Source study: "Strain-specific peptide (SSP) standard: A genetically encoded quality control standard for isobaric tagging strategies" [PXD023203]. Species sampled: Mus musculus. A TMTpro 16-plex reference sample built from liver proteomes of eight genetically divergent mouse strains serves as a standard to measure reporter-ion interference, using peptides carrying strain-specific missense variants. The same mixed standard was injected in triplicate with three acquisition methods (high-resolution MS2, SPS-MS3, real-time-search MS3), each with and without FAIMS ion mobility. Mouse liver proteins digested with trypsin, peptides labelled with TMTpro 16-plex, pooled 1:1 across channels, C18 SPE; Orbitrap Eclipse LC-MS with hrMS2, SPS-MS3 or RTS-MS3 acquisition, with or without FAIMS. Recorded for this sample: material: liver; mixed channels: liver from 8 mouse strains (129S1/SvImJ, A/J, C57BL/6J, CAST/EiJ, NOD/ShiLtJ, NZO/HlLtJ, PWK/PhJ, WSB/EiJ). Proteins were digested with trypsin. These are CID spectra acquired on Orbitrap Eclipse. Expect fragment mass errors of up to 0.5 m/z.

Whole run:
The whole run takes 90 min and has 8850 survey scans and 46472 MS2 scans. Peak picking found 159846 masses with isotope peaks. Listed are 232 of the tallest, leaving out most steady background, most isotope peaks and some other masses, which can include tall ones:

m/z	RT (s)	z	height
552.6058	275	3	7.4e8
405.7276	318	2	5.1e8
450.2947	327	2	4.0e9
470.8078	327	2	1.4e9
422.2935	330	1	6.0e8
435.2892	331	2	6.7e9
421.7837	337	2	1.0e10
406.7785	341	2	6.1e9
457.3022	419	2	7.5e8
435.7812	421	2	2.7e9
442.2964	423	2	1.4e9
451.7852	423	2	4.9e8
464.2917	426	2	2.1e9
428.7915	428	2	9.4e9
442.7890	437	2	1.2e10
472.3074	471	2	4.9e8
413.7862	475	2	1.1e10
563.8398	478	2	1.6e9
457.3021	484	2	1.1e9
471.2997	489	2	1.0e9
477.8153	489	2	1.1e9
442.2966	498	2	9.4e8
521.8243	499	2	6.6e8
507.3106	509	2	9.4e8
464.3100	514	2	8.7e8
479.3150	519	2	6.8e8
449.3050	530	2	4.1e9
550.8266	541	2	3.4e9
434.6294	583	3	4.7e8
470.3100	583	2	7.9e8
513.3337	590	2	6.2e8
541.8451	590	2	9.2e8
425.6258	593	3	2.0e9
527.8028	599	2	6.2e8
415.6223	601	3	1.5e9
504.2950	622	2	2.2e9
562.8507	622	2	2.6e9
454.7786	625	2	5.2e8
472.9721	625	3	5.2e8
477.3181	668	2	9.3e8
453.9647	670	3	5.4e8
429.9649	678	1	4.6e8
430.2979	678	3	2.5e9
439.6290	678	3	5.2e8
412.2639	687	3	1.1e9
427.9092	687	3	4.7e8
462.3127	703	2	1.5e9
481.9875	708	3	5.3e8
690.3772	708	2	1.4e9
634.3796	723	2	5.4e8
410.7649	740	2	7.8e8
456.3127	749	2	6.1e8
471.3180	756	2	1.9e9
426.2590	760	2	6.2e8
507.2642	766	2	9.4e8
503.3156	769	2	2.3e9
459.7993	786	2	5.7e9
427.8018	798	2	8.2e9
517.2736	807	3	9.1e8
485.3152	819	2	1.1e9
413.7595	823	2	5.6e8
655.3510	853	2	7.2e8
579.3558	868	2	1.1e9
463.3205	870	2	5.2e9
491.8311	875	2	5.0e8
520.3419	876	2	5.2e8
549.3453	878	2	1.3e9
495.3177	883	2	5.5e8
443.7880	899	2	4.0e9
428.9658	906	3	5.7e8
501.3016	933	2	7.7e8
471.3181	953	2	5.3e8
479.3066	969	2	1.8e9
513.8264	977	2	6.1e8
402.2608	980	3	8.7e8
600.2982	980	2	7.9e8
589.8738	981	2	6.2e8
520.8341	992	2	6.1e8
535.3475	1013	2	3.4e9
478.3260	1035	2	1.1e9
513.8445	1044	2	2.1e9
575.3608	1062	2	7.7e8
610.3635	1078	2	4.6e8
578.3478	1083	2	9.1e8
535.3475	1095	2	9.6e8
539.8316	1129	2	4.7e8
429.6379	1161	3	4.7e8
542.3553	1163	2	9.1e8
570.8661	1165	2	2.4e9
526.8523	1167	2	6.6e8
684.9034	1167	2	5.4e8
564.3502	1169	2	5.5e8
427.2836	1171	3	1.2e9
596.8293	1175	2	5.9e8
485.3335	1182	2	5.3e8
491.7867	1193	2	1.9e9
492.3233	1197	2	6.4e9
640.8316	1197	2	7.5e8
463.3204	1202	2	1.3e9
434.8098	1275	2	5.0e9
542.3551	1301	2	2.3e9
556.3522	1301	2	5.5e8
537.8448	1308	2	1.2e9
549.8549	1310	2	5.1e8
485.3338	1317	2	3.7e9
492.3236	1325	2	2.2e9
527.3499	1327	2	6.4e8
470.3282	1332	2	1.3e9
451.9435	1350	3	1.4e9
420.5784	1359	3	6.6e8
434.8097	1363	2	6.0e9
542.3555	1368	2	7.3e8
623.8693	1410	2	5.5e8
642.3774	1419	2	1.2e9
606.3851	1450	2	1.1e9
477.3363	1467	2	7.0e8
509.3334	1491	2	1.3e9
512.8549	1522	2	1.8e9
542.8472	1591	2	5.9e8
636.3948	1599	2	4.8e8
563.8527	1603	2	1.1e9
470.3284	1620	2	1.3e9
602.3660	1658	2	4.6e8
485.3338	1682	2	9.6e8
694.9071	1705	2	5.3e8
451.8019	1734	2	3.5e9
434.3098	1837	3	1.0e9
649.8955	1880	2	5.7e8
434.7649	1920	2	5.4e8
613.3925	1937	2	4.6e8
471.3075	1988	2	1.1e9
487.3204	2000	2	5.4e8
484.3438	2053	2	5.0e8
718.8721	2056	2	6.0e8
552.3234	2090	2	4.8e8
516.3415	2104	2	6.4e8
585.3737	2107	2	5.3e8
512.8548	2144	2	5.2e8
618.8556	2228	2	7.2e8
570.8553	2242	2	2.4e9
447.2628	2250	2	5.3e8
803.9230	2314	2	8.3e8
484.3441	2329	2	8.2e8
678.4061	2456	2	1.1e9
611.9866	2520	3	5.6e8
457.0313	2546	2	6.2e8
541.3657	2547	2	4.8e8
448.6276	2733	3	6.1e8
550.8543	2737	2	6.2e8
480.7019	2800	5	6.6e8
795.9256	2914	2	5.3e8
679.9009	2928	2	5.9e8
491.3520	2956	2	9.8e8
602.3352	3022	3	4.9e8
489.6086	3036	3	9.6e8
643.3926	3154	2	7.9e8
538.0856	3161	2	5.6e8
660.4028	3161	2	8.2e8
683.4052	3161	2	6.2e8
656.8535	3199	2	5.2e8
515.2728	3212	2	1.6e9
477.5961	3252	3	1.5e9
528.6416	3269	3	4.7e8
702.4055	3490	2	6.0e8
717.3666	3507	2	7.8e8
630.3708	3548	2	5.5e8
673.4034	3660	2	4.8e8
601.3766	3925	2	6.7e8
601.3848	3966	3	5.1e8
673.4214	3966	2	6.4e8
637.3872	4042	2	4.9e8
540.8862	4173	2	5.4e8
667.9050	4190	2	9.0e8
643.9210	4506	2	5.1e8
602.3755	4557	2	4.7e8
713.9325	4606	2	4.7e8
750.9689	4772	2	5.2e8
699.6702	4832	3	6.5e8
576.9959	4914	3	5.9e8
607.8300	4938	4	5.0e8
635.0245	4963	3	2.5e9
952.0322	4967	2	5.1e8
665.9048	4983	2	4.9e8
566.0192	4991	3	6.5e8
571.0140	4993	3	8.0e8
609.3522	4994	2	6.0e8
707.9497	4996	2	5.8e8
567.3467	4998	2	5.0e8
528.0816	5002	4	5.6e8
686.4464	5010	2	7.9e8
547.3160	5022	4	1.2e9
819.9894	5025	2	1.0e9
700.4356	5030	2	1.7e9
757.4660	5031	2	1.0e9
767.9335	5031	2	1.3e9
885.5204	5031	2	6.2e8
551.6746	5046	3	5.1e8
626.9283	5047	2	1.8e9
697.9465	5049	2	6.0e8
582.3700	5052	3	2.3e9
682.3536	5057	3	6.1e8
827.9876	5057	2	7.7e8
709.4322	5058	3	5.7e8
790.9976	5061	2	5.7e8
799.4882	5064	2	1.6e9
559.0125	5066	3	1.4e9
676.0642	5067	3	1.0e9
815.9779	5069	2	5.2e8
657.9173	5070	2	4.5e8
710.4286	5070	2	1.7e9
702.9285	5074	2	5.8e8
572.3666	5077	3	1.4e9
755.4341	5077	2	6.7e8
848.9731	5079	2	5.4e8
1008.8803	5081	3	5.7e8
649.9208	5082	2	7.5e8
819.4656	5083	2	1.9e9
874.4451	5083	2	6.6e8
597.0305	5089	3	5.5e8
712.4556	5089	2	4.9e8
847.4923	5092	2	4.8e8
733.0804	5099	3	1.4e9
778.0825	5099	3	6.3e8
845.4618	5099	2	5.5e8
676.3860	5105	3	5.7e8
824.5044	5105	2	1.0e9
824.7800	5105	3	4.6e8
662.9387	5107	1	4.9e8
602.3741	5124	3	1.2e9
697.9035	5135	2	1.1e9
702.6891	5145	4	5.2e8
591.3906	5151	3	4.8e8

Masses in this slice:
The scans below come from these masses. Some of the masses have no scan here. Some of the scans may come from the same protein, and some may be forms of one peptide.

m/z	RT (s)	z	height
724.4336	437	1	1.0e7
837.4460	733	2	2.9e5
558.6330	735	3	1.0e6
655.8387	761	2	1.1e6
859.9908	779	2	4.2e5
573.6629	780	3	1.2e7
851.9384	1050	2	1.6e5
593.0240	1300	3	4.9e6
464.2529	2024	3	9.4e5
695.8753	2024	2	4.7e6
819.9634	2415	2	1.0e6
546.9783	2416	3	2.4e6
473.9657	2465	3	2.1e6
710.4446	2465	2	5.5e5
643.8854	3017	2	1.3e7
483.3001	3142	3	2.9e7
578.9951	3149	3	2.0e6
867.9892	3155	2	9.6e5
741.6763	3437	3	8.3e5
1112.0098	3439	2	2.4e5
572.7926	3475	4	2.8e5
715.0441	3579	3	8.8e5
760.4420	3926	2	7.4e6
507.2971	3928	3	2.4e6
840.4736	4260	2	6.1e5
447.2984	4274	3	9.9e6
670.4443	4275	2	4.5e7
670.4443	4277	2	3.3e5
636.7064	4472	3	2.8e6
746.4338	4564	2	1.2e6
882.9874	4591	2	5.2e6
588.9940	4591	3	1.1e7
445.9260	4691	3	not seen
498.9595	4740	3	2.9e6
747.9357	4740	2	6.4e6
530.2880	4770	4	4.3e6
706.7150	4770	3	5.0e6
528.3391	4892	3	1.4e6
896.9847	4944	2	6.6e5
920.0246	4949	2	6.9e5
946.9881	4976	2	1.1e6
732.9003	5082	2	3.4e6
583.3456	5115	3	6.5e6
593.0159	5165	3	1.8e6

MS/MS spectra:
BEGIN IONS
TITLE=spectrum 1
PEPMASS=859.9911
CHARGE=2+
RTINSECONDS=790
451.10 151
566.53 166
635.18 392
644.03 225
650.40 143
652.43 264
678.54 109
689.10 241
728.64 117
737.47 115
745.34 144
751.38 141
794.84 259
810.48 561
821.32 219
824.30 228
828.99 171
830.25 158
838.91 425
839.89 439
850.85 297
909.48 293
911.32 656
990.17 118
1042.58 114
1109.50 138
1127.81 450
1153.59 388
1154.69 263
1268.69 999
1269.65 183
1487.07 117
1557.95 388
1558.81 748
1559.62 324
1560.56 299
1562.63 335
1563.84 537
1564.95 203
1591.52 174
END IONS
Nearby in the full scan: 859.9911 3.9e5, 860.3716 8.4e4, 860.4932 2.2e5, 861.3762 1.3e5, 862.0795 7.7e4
Proposed peptide: (tmtpro)-K(tmtpro)GDEDDK(tmtpro)
Confidence: 0.90
What each peak is: 451.10 [y1] | 566.53 [y2] | 635.18 [b6^2] | 737.47 [b1] | 810.48 [y4] | 850.85 [p-H2O^2] | 909.48 [b3] | 1153.59 [b5] | 1154.69 [b5 13C] | 1268.69 [b6] | 1269.65 [b6 13C]

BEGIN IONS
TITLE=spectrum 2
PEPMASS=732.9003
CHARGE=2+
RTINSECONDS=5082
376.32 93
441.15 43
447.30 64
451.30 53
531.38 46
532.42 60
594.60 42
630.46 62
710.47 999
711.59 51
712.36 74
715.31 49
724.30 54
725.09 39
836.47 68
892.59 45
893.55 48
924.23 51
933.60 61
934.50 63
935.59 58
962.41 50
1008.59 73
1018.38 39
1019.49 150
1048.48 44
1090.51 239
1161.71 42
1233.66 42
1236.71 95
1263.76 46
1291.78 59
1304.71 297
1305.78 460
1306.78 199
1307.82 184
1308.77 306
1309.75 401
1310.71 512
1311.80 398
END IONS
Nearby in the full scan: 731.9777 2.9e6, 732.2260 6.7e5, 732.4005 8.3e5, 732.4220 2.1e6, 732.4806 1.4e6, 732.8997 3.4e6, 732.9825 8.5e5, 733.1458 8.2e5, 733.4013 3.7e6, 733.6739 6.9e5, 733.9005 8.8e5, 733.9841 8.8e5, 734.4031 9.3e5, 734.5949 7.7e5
Proposed peptide: (tmtpro)-AAFQLGS(fo)PWR
Confidence: 0.40
Not ruled out: (tmtpro)-ARPTAMETQR (confidence 0.05)
What each peak is, taking the likeliest candidate: 376.32 [b1] | 441.15 [y3-NH3] | 447.30 [b2] | 594.60 [b3] | 630.46 [y5] | 892.59 [b6] | 1018.38 [y8]

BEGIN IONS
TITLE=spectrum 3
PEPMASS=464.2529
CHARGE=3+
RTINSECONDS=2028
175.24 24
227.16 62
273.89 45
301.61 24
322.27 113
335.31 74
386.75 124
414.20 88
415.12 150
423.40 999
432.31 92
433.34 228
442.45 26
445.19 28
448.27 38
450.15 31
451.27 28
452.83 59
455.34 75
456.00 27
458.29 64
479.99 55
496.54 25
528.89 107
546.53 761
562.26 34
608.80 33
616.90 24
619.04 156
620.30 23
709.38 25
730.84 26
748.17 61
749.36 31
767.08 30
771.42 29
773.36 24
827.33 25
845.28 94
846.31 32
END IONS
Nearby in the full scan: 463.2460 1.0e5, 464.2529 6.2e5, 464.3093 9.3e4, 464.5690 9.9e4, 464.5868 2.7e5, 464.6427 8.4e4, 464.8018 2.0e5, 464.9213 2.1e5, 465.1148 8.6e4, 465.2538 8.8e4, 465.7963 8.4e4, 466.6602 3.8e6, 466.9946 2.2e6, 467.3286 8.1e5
Proposed peptide: (tmtpro)-QLPEGNIC(cam)R
Confidence: 0.99
What each peak is: 175.24 [y1] | 322.27 [b3^2] | 335.31 [y2] | 386.75 [b4^2] | 414.20 [y7-H2O^2] | 415.12 [b5^2] | 423.40 [y7^2] | 433.34 [b1] | 448.27 [y3] | 479.99 [y8^2] | 528.89 [b7^2] | 546.53 [b2] | 562.26 [y4] | 608.80 [b8^2] | 619.04 [y5] | 845.28 [y7] | 846.31 [y7 13C]

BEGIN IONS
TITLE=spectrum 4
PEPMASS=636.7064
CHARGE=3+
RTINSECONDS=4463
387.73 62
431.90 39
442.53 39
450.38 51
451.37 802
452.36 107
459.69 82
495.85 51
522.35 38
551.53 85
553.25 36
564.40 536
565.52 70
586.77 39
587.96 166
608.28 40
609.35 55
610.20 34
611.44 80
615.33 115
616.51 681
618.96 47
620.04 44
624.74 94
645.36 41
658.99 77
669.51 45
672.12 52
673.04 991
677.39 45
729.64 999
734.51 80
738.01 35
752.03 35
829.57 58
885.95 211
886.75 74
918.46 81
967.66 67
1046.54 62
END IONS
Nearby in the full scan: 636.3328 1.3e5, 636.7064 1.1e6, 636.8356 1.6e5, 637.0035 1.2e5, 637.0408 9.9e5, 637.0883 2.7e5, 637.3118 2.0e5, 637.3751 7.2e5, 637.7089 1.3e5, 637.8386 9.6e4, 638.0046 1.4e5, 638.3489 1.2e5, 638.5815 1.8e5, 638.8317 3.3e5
Proposed peptide: (tmtpro)-DVGGEGVQQGLLK(tmtpro)
Confidence: 0.99
What each peak is: 431.90 [y5^2] | 451.37 [y1] | 452.36 [y1 13C] | 459.69 [b7^2] | 495.85 [y6^2] | 564.40 [y2] | 565.52 [y2 13C] | 587.96 [b9^2] | 615.33 [b4-H2O] | 616.51 [b10^2] | 673.04 [b11^2] | 677.39 [y3] | 729.64 [b12^2] | 734.51 [y4] | 918.46 [b7] | 1046.54 [b8]

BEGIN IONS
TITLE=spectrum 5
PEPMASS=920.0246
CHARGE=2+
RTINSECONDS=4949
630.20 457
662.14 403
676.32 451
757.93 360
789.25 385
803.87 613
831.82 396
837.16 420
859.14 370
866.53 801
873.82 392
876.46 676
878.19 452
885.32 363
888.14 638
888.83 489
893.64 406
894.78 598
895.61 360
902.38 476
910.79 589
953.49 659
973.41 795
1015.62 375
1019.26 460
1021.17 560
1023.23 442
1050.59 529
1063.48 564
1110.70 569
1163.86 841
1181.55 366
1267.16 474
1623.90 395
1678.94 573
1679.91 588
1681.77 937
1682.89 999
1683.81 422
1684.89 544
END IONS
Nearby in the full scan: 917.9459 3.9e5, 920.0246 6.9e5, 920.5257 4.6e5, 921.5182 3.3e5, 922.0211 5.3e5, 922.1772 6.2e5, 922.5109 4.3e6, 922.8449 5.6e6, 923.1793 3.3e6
Proposed peptide: (tmtpro)-NQELALHVGVELGR
Confidence: 0.90
What each peak is: 630.20 [y6] | 676.32 [b3] | 866.53 [y8] | 910.79 [p-H2O^2] | 973.41 [b6] | 1050.59 [y10] | 1110.70 [b7] | 1163.86 [y11]

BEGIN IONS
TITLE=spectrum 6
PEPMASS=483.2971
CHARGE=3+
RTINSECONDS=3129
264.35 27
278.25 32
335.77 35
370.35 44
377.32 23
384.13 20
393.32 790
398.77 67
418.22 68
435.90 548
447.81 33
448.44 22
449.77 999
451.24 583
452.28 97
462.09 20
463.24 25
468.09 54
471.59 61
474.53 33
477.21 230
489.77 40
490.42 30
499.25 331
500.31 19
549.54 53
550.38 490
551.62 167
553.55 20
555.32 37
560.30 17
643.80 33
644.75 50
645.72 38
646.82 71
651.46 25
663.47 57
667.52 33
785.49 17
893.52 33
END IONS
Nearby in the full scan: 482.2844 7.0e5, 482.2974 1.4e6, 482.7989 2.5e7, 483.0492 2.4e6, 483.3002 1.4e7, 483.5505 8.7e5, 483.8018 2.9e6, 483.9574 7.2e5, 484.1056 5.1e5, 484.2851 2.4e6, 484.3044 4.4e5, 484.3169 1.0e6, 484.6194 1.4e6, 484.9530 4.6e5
Proposed peptide: (tmtpro)-IHS(fo)DIVK(tmtpro)
Confidence: 0.90
What each peak is: 278.25 [b2^2] | 335.77 [b3^2] | 393.32 [b4^2] | 418.22 [b1] | 449.77 [b5^2] | 451.24 [y1] | 452.28 [y1 13C] | 477.21 [p-H2O^3] | 499.25 [b6^2] | 550.38 [y2] | 555.32 [b2] | 663.47 [y3] | 785.49 [b4] | 893.52 [y5]

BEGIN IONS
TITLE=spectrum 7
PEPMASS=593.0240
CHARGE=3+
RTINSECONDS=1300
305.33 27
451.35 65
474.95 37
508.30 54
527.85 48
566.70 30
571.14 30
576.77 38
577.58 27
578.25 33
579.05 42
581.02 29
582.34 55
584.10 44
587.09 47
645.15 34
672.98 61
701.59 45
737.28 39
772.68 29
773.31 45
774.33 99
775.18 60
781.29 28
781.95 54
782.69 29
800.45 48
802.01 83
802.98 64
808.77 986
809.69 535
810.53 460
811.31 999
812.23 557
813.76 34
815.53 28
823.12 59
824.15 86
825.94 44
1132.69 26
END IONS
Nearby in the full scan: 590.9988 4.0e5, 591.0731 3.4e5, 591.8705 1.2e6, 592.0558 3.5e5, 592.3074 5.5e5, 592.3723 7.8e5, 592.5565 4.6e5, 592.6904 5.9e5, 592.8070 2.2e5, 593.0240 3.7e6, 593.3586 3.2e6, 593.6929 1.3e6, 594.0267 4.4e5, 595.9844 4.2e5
Proposed peptide: (tmtpro)-ALRPSGPAQSGK(tmtpro)
Confidence: 0.98
What each peak is: 451.35 [y1] | 474.95 [y7^2] | 508.30 [y2] | 527.85 [b8^2] | 701.59 [y11^2] | 1132.69 [y9]

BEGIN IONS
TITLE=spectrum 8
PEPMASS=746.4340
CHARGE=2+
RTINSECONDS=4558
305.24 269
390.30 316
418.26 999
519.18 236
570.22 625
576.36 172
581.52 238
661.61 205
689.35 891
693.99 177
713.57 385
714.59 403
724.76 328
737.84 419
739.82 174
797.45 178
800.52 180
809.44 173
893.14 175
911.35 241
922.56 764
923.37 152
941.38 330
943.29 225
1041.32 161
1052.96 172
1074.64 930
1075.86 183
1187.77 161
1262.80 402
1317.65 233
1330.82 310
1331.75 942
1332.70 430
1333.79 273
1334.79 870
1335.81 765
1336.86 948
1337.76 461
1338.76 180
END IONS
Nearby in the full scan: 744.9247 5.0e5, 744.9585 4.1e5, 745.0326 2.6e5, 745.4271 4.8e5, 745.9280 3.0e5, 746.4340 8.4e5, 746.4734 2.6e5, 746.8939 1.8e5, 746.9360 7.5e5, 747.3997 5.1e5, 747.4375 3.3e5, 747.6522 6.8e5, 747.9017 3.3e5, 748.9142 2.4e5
Proposed peptide: (tmtpro)-IYNNIPANLR
Confidence: 0.99
What each peak is: 390.30 [a1] | 418.26 [b1] | 570.22 [y5] | 581.52 [b2] | 797.45 [y7] | 809.44 [b4] | 911.35 [y8] | 922.56 [b5] | 923.37 [b5 13C] | 1074.64 [y9] | 1187.77 [b8-NH3] | 1317.65 [b9]

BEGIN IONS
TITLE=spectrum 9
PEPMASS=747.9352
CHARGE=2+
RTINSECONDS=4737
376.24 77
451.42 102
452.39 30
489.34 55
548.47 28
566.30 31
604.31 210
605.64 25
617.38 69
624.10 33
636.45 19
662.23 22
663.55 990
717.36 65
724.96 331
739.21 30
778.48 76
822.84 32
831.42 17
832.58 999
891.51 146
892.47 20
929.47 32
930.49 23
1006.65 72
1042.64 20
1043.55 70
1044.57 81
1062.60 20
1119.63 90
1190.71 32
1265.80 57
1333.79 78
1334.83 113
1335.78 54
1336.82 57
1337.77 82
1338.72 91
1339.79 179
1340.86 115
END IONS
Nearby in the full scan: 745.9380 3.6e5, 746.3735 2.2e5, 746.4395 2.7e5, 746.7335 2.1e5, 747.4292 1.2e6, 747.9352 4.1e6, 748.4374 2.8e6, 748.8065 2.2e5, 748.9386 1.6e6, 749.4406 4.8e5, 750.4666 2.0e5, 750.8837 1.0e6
Proposed peptide: (tmtpro)-ALDIDDPK(tmtpro)
Confidence: 0.95
What each peak is: 376.24 [b1] | 451.42 [y1] | 452.39 [y1 13C] | 489.34 [b2] | 548.47 [y2] | 604.31 [b3] | 663.55 [y3] | 717.36 [b4] | 778.48 [y4] | 832.58 [b5] | 891.51 [y5] | 892.47 [y5 13C] | 929.47 [b6-H2O] | 930.49 [b6-H2O 13C] | 1006.65 [y6] | 1044.57 [b7] | 1119.63 [y7]

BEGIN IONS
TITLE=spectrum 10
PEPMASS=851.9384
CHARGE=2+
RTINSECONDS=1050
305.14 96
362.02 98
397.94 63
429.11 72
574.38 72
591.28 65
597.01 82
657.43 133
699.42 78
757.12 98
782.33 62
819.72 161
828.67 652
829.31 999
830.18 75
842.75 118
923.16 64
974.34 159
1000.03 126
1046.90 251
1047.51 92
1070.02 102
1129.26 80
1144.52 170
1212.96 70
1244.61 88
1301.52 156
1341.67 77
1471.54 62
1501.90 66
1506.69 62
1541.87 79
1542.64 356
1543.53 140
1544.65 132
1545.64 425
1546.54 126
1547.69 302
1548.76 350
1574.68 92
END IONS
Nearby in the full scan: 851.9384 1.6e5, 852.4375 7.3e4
Proposed peptide: (tmtpro)-PGPTPSGTNVGS(fo)SGR
Confidence: 0.15
Not ruled out: (tmtpro)-PGPTPSGTNVGSS(fo)GR (confidence 0.15)
What each peak is, taking the likeliest candidate: 574.38 [y12^2] | 657.43 [b4] | 842.75 [p-H2O^2] | 1212.96 [b10] | 1244.61 [y13] | 1301.52 [y14] | 1471.54 [b13]

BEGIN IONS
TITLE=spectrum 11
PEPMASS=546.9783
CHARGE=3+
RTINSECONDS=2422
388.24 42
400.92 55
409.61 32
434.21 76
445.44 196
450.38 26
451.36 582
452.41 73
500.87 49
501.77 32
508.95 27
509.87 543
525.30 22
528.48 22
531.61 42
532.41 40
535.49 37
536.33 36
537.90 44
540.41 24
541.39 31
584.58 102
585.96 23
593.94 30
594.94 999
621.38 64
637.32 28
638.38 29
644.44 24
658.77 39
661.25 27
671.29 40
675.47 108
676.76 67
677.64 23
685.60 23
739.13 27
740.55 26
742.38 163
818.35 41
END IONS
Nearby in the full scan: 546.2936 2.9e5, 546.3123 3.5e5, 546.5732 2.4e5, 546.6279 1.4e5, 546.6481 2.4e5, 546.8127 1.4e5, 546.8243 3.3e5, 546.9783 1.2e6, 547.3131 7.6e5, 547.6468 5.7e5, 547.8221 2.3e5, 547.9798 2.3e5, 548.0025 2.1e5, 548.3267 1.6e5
Proposed peptide: (tmtpro)-EPESAAEAVK(tmtpro)
Confidence: 0.99
What each peak is: 445.44 [b6^2] | 451.36 [y1] | 452.41 [y1 13C] | 509.87 [b7^2] | 594.94 [b9^2] | 621.38 [y3] | 818.35 [b5]

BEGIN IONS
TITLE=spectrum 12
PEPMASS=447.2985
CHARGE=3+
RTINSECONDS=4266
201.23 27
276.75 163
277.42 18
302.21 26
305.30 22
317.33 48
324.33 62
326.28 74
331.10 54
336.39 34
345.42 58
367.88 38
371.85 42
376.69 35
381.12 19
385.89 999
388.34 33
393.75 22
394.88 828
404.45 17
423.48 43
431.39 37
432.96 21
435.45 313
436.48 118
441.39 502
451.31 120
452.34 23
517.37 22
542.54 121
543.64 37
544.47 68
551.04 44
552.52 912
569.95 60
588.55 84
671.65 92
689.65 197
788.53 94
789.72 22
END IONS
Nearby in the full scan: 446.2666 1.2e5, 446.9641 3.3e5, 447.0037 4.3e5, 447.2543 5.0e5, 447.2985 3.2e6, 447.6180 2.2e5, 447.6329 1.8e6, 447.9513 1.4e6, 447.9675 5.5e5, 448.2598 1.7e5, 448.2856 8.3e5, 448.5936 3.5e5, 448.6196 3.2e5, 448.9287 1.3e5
Proposed peptide: (tmtpro)-VLATVTK(tmtpro)
Confidence: 0.99
What each peak is: 276.75 [y2^2] | 345.42 [b4^2] | 385.89 [b5-H2O^2] | 394.88 [b5^2] | 404.45 [b1] | 441.39 [p-H2O^3] | 451.31 [y1] | 452.34 [y1 13C] | 517.37 [b2] | 552.52 [y2] | 588.55 [b3] | 671.65 [b4-H2O] | 689.65 [b4] | 788.53 [b5] | 789.72 [b5 13C]

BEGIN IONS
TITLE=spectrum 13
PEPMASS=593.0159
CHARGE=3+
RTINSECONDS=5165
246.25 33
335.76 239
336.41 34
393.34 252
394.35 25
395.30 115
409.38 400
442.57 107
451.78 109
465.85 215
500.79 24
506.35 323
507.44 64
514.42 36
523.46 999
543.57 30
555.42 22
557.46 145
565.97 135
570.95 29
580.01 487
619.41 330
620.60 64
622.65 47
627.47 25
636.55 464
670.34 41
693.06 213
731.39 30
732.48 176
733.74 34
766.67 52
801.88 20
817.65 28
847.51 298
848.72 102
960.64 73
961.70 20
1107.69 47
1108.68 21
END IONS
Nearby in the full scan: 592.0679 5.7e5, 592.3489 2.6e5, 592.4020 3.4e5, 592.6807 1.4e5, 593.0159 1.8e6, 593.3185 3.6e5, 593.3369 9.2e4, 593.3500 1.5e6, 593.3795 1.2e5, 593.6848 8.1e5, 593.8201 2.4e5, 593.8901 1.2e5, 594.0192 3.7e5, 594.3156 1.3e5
Proposed peptide: (tmtpro)-HLDFLDILLFAR
Confidence: 0.99
What each peak is: 246.25 [y2] | 335.76 [b3^2] | 393.34 [y3] | 394.35 [y3 13C] | 409.38 [b4^2] | 465.85 [b5^2] | 506.35 [y4] | 507.44 [y4 13C] | 514.42 [b6-H2O^2] | 523.46 [b6^2] | 555.42 [b2] | 570.95 [b7-H2O^2] | 580.01 [b7^2] | 619.41 [y5] | 620.60 [y5 13C] | 627.47 [b8-H2O^2] | 636.55 [b8^2] | 670.34 [b3] | 693.06 [b9^2] | 732.48 [y6] | 766.67 [b10^2] | 817.65 [b4] | 847.51 [y7] | 960.64 [y8] | 961.70 [y8 13C] | 1107.69 [y9] | 1108.68 [y9 13C]

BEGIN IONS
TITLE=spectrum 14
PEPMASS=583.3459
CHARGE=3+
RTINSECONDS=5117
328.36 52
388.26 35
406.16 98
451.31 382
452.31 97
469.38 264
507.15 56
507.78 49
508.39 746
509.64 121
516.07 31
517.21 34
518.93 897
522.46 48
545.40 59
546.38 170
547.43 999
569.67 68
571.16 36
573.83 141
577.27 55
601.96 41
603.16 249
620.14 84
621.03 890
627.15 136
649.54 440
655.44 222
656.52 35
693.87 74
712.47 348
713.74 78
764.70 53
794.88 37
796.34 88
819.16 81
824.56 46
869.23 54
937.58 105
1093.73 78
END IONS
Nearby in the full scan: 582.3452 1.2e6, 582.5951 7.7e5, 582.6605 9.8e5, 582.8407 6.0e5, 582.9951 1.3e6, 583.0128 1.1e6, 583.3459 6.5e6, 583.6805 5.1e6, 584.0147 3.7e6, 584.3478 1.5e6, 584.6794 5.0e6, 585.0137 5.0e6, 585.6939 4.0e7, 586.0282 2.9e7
Proposed peptide: (tmtpro)-ENLYLVGFGK(tmtpro)
Confidence: 0.99
What each peak is: 328.36 [y3^2] | 406.16 [y5^2 or a1] | 451.31 [y1] | 452.31 [y1 13C] | 469.38 [b5^2] | 508.39 [y2] | 518.93 [b6^2] | 547.43 [b7^2] | 621.03 [b8^2] | 649.54 [b9^2] | 655.44 [y3] | 656.52 [y3 13C] | 712.47 [y4] | 824.56 [b4] | 937.58 [b5] | 1093.73 [b7]

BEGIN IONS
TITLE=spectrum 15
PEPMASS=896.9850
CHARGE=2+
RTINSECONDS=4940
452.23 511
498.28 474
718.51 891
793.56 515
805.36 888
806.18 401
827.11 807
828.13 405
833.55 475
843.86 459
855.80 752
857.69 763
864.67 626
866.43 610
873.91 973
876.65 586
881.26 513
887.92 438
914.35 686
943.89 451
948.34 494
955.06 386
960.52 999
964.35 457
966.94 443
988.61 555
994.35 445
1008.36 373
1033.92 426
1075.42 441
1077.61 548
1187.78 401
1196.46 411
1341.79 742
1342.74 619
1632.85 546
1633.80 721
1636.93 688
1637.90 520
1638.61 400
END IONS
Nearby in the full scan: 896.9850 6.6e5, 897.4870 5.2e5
Proposed peptide: (tmtpro)-FYTEDS(fo)PGLK(tmtpro)
Confidence: 0.85
What each peak is: 452.23 [b1] | 718.51 [y4] | 833.55 [y5] | 887.92 [p-H2O^2] | 960.52 [b5] | 1075.42 [b6] | 1077.61 [y7] | 1341.79 [y9]

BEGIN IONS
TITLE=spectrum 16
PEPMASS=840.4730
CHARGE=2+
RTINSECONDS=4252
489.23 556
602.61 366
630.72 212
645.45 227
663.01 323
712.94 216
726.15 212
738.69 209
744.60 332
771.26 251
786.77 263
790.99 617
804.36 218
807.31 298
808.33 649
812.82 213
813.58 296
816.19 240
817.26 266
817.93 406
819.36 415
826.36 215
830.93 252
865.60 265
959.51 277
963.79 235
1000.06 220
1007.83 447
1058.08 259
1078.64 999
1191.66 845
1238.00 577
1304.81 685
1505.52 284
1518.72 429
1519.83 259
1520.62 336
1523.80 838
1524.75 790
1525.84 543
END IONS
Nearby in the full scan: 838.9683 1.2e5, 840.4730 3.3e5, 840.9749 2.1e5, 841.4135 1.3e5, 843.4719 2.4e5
Proposed peptide: (tmtpro)-ALIAAQYS(fo)GAQVR
Confidence: 0.80
What each peak is: 489.23 [b2] | 602.61 [b3] | 645.45 [y6] | 744.60 [b5] | 808.33 [y7] | 1007.83 [y9] | 1078.64 [y10] | 1191.66 [y11] | 1304.81 [y12]

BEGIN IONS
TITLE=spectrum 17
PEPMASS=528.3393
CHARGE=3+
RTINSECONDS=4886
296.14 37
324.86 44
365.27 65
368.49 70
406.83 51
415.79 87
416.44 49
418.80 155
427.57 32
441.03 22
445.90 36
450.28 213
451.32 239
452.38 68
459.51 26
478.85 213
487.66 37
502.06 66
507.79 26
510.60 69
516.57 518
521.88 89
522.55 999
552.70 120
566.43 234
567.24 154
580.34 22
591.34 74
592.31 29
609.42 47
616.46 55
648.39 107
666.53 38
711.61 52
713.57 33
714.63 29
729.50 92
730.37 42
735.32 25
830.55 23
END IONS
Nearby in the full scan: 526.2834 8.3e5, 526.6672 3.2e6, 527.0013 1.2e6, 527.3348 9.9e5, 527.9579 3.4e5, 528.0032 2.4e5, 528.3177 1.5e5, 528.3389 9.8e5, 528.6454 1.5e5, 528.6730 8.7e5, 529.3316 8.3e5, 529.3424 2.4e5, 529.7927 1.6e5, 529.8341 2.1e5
Proposed peptide: (tmtpro)-VVLITSGGTK(tmtpro)
Confidence: 0.99
What each peak is: 415.79 [b5^2] | 418.80 [y6-H2O^2] | 450.28 [b6-H2O^2] | 451.32 [y1] | 452.38 [y1 13C] | 459.51 [b6^2] | 478.85 [b7-H2O^2] | 516.57 [b8^2] | 522.55 [p-H2O^3] | 609.42 [y3] | 616.46 [b3] | 648.39 [y4-H2O] | 666.53 [y4] | 711.61 [b4-H2O] | 729.50 [b4] | 730.37 [b4 13C] | 830.55 [b5]

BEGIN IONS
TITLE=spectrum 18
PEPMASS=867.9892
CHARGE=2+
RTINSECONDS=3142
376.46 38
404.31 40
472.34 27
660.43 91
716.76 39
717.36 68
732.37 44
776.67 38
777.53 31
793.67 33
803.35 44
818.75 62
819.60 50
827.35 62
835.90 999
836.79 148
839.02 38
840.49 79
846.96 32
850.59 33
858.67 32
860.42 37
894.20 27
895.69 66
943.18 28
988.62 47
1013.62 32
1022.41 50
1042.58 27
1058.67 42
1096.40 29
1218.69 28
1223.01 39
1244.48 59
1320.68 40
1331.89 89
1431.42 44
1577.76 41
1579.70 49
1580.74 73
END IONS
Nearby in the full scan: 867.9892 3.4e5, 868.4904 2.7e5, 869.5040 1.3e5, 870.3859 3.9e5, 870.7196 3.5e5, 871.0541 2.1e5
Proposed peptide: (tmtpro)-VSQLYM(ox)NQK(tmtpro)
Confidence: 0.90
What each peak is: 376.46 [a1] | 404.31 [b1] | 732.37 [b4] | 840.49 [y4] | 895.69 [b5] | 1042.58 [b6] | 1331.89 [y8]

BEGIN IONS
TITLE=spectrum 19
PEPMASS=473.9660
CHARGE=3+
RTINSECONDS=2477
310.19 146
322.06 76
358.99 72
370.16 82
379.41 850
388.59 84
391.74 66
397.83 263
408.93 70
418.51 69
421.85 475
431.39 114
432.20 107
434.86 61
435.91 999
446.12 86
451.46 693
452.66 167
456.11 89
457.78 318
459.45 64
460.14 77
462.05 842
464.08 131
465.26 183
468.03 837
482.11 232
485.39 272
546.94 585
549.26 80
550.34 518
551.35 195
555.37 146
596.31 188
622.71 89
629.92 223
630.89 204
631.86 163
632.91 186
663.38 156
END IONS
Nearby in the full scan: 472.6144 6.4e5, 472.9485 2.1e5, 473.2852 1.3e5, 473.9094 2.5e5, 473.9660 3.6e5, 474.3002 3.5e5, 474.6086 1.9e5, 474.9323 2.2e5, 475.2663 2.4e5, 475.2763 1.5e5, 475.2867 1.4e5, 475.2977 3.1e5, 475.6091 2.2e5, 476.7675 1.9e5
Compared with scan 6, the neutral mass is about 27.99 Da lighter. The peaks in common include scan 6's b1, b2, y1, y2 and y3. Moved by the same mass, divided by the ion's charge: scan 6's b4^2 to 379.41, b5^2 to 435.91, b6^2 to 485.39.
Proposed peptide: (tmtpro)-IHSDIVK(tmtpro)
Confidence: 0.98
What each peak is: 379.41 [b4^2] | 418.51 [b1] | 435.91 [b5^2] | 451.46 [y1] | 452.66 [y1 13C] | 468.03 [p-H2O^3] | 485.39 [b6^2] | 550.34 [y2] | 551.35 [y2 13C] | 555.37 [b2] | 663.38 [y3]

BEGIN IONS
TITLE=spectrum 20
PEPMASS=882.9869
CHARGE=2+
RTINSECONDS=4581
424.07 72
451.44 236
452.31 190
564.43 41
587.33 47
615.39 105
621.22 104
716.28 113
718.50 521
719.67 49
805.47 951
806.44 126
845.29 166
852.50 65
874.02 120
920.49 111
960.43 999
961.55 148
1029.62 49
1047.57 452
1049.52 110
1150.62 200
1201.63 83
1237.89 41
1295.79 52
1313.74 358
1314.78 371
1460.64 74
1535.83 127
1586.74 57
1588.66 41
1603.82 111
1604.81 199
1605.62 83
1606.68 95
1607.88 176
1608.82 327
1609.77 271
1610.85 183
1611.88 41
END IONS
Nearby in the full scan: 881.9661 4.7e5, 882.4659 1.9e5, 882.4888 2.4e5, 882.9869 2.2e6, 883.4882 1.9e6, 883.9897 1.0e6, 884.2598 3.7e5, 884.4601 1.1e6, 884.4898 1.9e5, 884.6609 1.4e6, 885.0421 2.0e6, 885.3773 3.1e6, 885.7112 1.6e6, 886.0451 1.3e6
Compared with scan 15, the neutral mass is about 28.00 Da lighter. The peaks in common include scan 15's b5 and y4. Shifted by that mass: that scan's b6 to 1047.57, y5 to 805.47, y7 to 1049.52, y9 to 1313.74.
Proposed peptide: (tmtpro)-FYTEDSPGLK(tmtpro)
Confidence: 0.99
What each peak is: 424.07 [a1] | 451.44 [y1] | 564.43 [y2] | 587.33 [a2] | 615.39 [b2] | 621.22 [y3] | 716.28 [b3] | 718.50 [y4] | 719.67 [y4 13C] | 805.47 [y5] | 806.44 [y5 13C] | 845.29 [b4] | 874.02 [p-H2O^2] | 920.49 [y6] | 960.43 [b5] | 961.55 [b5 13C] | 1029.62 [b6-H2O] | 1047.57 [b6] | 1049.52 [y7] | 1150.62 [y8] | 1201.63 [b8] | 1295.79 [y9-H2O] | 1313.74 [y9] | 1314.78 [b9]

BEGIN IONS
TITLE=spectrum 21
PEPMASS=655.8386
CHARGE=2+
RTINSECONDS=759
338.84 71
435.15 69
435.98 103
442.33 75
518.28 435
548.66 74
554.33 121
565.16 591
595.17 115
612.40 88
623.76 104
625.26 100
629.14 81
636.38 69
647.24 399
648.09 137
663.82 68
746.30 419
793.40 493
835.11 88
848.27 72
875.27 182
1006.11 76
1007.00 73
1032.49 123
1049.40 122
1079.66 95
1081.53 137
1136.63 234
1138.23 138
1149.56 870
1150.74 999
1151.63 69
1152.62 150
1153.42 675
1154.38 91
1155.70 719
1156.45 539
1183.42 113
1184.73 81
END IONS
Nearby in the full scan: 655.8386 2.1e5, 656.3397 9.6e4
Proposed peptide: (tmtpro)-MEVEQQSR
Confidence: 0.99
What each peak is: 435.98 [b1] | 518.28 [y4] | 565.16 [b2] | 629.14 [y5-H2O] | 636.38 [a3] | 647.24 [y5] | 648.09 [y5 13C] | 746.30 [y6] | 793.40 [b4] | 875.27 [y7] | 1032.49 [b6-NH3] | 1049.40 [b6] | 1136.63 [b7]

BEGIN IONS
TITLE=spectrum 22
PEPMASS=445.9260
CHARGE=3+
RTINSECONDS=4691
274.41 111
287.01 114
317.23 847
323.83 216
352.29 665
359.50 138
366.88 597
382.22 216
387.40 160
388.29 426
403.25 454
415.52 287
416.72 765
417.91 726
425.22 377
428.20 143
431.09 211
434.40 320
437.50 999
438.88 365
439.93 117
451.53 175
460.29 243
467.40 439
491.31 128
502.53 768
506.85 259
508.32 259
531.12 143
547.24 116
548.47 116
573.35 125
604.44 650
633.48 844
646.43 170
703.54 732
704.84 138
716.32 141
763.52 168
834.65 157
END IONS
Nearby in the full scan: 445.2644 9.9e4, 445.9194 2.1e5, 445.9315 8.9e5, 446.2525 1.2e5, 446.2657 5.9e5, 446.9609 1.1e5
Proposed peptide: (tmtpro)-EGLVMVEVR
Confidence: 0.99
What each peak is: 274.41 [y2] | 317.23 [y5^2] | 352.29 [b4^2] | 366.88 [y6^2] | 403.25 [y3] | 434.40 [b1] | 467.40 [b6^2] | 491.31 [b2] | 502.53 [y4] | 604.44 [b3] | 633.48 [y5] | 703.54 [b4] | 834.65 [b5]

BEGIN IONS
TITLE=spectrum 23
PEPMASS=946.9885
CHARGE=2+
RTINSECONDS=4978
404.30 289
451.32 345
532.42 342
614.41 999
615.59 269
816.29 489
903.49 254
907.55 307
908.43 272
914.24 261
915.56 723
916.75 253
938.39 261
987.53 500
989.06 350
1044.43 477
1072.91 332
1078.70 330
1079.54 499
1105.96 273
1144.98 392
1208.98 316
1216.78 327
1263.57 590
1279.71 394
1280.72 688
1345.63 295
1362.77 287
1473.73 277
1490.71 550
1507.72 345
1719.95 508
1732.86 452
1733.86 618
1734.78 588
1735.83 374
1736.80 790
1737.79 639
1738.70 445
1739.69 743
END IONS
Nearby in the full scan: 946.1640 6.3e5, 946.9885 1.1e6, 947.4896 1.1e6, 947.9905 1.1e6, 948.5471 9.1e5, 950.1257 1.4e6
Proposed peptide: (tmtpro)-VQVFEGAEDNLPDR
Confidence: 0.90
What each peak is: 404.30 [b1] | 532.42 [b2] | 614.41 [y5] | 615.59 [y5 13C] | 907.55 [b5] | 938.39 [p-H2O^2] | 1279.71 [b9]

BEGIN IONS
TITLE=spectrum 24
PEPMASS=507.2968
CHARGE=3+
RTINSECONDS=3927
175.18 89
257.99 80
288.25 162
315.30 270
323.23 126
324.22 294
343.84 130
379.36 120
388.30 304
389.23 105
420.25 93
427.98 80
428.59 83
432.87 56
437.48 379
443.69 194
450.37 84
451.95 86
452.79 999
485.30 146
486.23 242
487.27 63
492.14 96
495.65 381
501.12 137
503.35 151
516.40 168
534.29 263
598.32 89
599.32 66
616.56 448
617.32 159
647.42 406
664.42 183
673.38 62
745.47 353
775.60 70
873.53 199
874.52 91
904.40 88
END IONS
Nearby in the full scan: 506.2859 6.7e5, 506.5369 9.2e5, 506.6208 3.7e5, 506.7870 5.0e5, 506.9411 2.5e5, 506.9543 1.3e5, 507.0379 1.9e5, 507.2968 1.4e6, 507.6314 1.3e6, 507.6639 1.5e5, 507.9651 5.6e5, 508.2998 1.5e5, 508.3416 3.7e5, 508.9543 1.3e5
Proposed peptide: (tmtpro)-GATIQELNTIR
Confidence: 0.99
What each peak is: 175.18 [y1] | 288.25 [y2] | 379.36 [b5-H2O^2] | 388.30 [b5^2] | 437.48 [y7^2] | 452.79 [b6^2] | 486.23 [y4-NH3] | 487.27 [y4-NH3 13C] | 503.35 [y4] | 516.40 [b3-H2O] | 534.29 [b3] | 616.56 [y5] | 647.42 [b4] | 664.42 [b10-H2O^2] | 673.38 [b10^2] | 745.47 [y6] | 775.60 [b5] | 873.53 [y7] | 874.52 [y7 13C] | 904.40 [b6]

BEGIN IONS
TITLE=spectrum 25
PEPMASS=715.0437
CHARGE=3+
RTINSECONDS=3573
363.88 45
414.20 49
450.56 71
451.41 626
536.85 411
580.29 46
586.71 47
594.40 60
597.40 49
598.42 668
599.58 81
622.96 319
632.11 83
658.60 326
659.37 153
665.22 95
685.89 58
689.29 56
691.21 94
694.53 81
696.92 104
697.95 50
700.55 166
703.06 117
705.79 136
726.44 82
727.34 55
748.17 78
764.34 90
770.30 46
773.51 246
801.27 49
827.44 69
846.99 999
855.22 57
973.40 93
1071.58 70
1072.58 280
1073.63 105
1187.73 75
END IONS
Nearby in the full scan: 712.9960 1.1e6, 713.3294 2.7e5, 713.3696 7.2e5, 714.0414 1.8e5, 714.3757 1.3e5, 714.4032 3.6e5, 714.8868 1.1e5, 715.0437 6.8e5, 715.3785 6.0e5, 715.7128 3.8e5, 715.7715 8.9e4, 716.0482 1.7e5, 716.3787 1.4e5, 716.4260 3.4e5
Proposed peptide: (tmtpro)-T(fo)EQGPQVDETQFK(tmtpro)
Confidence: 0.85
What each peak is: 363.88 [y3^2] | 451.41 [y1] | 580.29 [y2-H2O] | 594.40 [b8^2] | 598.42 [y2] | 599.58 [y2 13C] | 658.60 [b9^2] | 691.21 [b3] | 700.55 [b10-H2O^2] | 726.44 [y3] | 764.34 [b11-H2O^2] | 773.51 [b11^2] | 846.99 [b12^2] | 973.40 [b6] | 1071.58 [y6] | 1072.58 [b7] | 1073.63 [b7 13C] | 1187.73 [b8]

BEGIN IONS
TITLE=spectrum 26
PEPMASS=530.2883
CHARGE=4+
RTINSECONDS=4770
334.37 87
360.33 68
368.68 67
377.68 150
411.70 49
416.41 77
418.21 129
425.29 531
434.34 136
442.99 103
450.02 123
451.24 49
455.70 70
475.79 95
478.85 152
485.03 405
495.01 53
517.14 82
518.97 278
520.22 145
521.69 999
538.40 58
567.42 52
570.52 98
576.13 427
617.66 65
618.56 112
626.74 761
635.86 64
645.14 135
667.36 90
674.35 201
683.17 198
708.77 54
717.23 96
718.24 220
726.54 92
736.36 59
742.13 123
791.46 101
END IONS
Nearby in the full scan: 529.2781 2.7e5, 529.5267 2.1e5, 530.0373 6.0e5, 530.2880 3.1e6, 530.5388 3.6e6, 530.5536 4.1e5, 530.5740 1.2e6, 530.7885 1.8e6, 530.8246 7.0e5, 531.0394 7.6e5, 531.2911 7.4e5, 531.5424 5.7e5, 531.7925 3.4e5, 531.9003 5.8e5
Proposed peptide: (tmtpro)-SQFSLTNGMYPHK(tmtpro)
Confidence: 0.99
What each peak is: 418.21 [y8^3] | 434.34 [y1-NH3 or b5^2] | 455.70 [y9^3] | 475.79 [b6-H2O^2] | 485.03 [b6^2] | 518.97 [y6^2] | 520.22 [b2] | 576.13 [y7^2] | 626.74 [y8^2 or b9-H2O^2] | 635.86 [b9^2] | 667.36 [b3] | 683.17 [y9^2] | 717.23 [b10^2 or y10-H2O^2] | 726.54 [y10^2] | 736.36 [b4-H2O]

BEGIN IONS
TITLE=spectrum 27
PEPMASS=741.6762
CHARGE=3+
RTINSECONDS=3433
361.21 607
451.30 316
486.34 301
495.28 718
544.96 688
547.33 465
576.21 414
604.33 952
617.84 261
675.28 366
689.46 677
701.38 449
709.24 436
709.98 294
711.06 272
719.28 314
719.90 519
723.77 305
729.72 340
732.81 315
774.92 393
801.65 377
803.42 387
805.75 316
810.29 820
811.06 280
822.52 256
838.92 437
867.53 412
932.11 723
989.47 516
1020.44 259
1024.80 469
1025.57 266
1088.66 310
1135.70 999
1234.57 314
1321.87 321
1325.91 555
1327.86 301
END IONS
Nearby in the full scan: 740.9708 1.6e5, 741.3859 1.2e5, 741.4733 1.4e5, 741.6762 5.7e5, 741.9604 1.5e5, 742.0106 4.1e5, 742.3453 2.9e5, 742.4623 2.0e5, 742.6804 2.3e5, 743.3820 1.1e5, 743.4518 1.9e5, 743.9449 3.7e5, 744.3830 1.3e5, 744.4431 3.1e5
Proposed peptide: (tmtpro)-AAEINGEVDDDDAGGEWR
Confidence: 0.99
What each peak is: 361.21 [y2] | 547.33 [y4] | 576.21 [b3] | 604.33 [y5] | 617.84 [y11^2] | 675.28 [y6] | 689.46 [b4] | 774.92 [b12^2] | 803.42 [b5] | 810.29 [b13^2] | 838.92 [b14^2] | 867.53 [b15^2] | 932.11 [b16^2] | 989.47 [b7] | 1020.44 [y9] | 1024.80 [b17^2] | 1088.66 [b8] | 1234.57 [y11]

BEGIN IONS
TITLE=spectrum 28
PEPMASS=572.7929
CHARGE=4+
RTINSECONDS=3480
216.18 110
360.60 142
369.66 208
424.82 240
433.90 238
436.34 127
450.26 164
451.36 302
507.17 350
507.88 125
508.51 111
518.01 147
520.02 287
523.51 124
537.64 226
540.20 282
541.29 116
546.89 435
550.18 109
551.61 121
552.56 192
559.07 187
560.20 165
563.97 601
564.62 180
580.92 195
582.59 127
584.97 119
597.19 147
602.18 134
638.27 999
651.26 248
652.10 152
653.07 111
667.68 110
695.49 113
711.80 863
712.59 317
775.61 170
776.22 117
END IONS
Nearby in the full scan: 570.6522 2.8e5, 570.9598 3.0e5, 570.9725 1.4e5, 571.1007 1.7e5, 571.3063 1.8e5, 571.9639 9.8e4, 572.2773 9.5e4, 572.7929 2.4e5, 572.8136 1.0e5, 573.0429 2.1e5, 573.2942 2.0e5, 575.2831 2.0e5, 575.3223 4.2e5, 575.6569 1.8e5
Proposed peptide: (tmtpro)-MSQSQFDSLEDHQK(tmtpro)
Confidence: 0.99
What each peak is: 436.34 [b1] | 451.36 [y1] | 546.89 [y11^3] | 580.92 [y7^2] | 638.27 [y8^2] | 651.26 [b3] | 711.80 [y9^2] | 776.22 [y10^2]

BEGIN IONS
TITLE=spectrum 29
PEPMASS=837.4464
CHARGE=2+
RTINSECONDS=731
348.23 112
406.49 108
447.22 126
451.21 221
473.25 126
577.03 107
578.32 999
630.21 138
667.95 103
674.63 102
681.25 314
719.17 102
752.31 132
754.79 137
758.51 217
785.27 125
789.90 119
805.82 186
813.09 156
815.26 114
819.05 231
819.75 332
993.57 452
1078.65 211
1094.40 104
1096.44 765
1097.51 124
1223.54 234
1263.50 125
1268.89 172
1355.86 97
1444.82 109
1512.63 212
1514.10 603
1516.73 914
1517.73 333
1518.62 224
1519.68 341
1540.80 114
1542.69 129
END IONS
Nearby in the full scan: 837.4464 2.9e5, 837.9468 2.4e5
Proposed peptide: (tmtpro)-TGDESQATEK(tmtpro)
Confidence: 0.99
What each peak is: 451.21 [y1] | 578.32 [b3] | 681.25 [y3] | 752.31 [y4] | 993.57 [b7] | 1094.40 [b8] | 1096.44 [y7] | 1097.51 [y7 13C] | 1223.54 [b9]

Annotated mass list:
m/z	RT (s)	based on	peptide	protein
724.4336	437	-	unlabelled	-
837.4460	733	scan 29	(tmtpro)-TGDESQATEK(tmtpro)	Afm
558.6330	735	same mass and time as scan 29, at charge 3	(tmtpro)-TGDESQATEK(tmtpro)	Afm
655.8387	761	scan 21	(tmtpro)-MEVEQQSR	Myo18a
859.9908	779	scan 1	(tmtpro)-K(tmtpro)GDEDDK(tmtpro)	Psme1
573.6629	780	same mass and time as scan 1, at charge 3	(tmtpro)-K(tmtpro)GDEDDK(tmtpro)	Psme1
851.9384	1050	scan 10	(tmtpro)-PGPTPSGTNVGS(fo)SGR (only a guess)	Sec61b, if the peptide is right
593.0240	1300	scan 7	(tmtpro)-ALRPSGPAQSGK(tmtpro)	Ppcs
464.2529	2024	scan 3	(tmtpro)-QLPEGNIC(cam)R	Bphl
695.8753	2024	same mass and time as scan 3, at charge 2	(tmtpro)-QLPEGNIC(cam)R	Bphl
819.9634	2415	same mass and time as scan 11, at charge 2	(tmtpro)-EPESAAEAVK(tmtpro)	Clpx
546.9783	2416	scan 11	(tmtpro)-EPESAAEAVK(tmtpro)	Clpx
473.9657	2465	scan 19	(tmtpro)-IHSDIVK(tmtpro)	Pygl
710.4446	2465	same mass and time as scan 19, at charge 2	(tmtpro)-IHSDIVK(tmtpro)	Pygl
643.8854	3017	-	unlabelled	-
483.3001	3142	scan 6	(tmtpro)-IHS(fo)DIVK(tmtpro)	Pygl
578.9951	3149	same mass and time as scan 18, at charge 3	(tmtpro)-VSQLYM(ox)NQK(tmtpro)	Pygl
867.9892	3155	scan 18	(tmtpro)-VSQLYM(ox)NQK(tmtpro)	Pygl
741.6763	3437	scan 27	(tmtpro)-AAEINGEVDDDDAGGEWR	Myo18a
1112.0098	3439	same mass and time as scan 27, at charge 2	(tmtpro)-AAEINGEVDDDDAGGEWR	Myo18a
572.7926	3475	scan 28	(tmtpro)-MSQSQFDSLEDHQK(tmtpro)	Dnajc25
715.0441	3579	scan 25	(tmtpro)-T(fo)EQGPQVDETQFK(tmtpro)	Aldh2
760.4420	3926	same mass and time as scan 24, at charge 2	(tmtpro)-GATIQELNTIR	Glyctk
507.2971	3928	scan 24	(tmtpro)-GATIQELNTIR	Glyctk
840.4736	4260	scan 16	(tmtpro)-ALIAAQYS(fo)GAQVR (uncertain)	Eef1g, if the peptide is right
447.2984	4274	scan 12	(tmtpro)-VLATVTK(tmtpro)	Rpl6
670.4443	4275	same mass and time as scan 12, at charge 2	(tmtpro)-VLATVTK(tmtpro)	Rpl6
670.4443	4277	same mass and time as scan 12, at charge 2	(tmtpro)-VLATVTK(tmtpro)	Rpl6
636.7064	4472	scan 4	(tmtpro)-DVGGEGVQQGLLK(tmtpro)	Clpx
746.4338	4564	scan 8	(tmtpro)-IYNNIPANLR	Clpx
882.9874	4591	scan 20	(tmtpro)-FYTEDSPGLK(tmtpro)	Sec61b
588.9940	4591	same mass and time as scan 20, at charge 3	(tmtpro)-FYTEDSPGLK(tmtpro)	Sec61b
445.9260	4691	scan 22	(tmtpro)-EGLVMVEVR	Snd1
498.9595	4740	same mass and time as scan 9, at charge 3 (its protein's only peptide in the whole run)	(tmtpro)-ALDIDDPK(tmtpro)	Tex13c3 (rests on one peptide)
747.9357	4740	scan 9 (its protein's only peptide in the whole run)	(tmtpro)-ALDIDDPK(tmtpro)	Tex13c3 (rests on one peptide)
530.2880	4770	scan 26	(tmtpro)-SQFSLTNGMYPHK(tmtpro)	Rpl6
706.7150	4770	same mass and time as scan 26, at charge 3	(tmtpro)-SQFSLTNGMYPHK(tmtpro)	Rpl6
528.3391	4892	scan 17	(tmtpro)-VVLITSGGTK(tmtpro)	Ppcs
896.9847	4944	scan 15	(tmtpro)-FYTEDS(fo)PGLK(tmtpro)	Sec61b
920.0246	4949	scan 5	(tmtpro)-NQELALHVGVELGR	Glyctk
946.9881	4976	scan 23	(tmtpro)-VQVFEGAEDNLPDR	Glyctk
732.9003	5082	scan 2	(tmtpro)-AAFQLGS(fo)PWR (only a guess)	Aldh2, if the peptide is right
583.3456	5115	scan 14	(tmtpro)-ENLYLVGFGK(tmtpro)	Glyctk
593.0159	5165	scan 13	(tmtpro)-HLDFLDILLFAR	Cyp4a14

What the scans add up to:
- Scans 4, 8 and 11: 3 peptides of ATP-dependent clpX-like chaperone, mitochondrial (Clpx, Q9JHS4). These scans cover residues 150-159, 202-211 and 375-387 of its 634 residues.
- Scans 5, 14, 23 and 24: 4 peptides of Glycerate kinase (Glyctk, Q8QZY2). These scans cover residues 79-88, 136-149, 206-216 and 423-436 of its 523 residues.
- Scans 6, 18 and 19: 2 peptides of Glycogen phosphorylase, liver form (Pygl, Q9ET01). These scans cover residues 459-465 and 788-796 of its 850 residues.
- Scans 7 and 17: 2 peptides of Phosphopantothenate--cysteine ligase (Ppcs, Q8VDG5). These scans cover residues 37-46 and 104-115 of its 311 residues.
- Scans 12 and 26: 2 peptides of Large ribosomal subunit protein eL6 (Rpl6, P47911). These scans cover residues 96-102 and 281-293 of its 296 residues.
- Scans 21 and 27: 2 peptides of Unconventional myosin-XVIIIa (Myo18a, Q9JMH9). These scans cover residues 1351-1368 and 1393-1400 of its 2050 residues.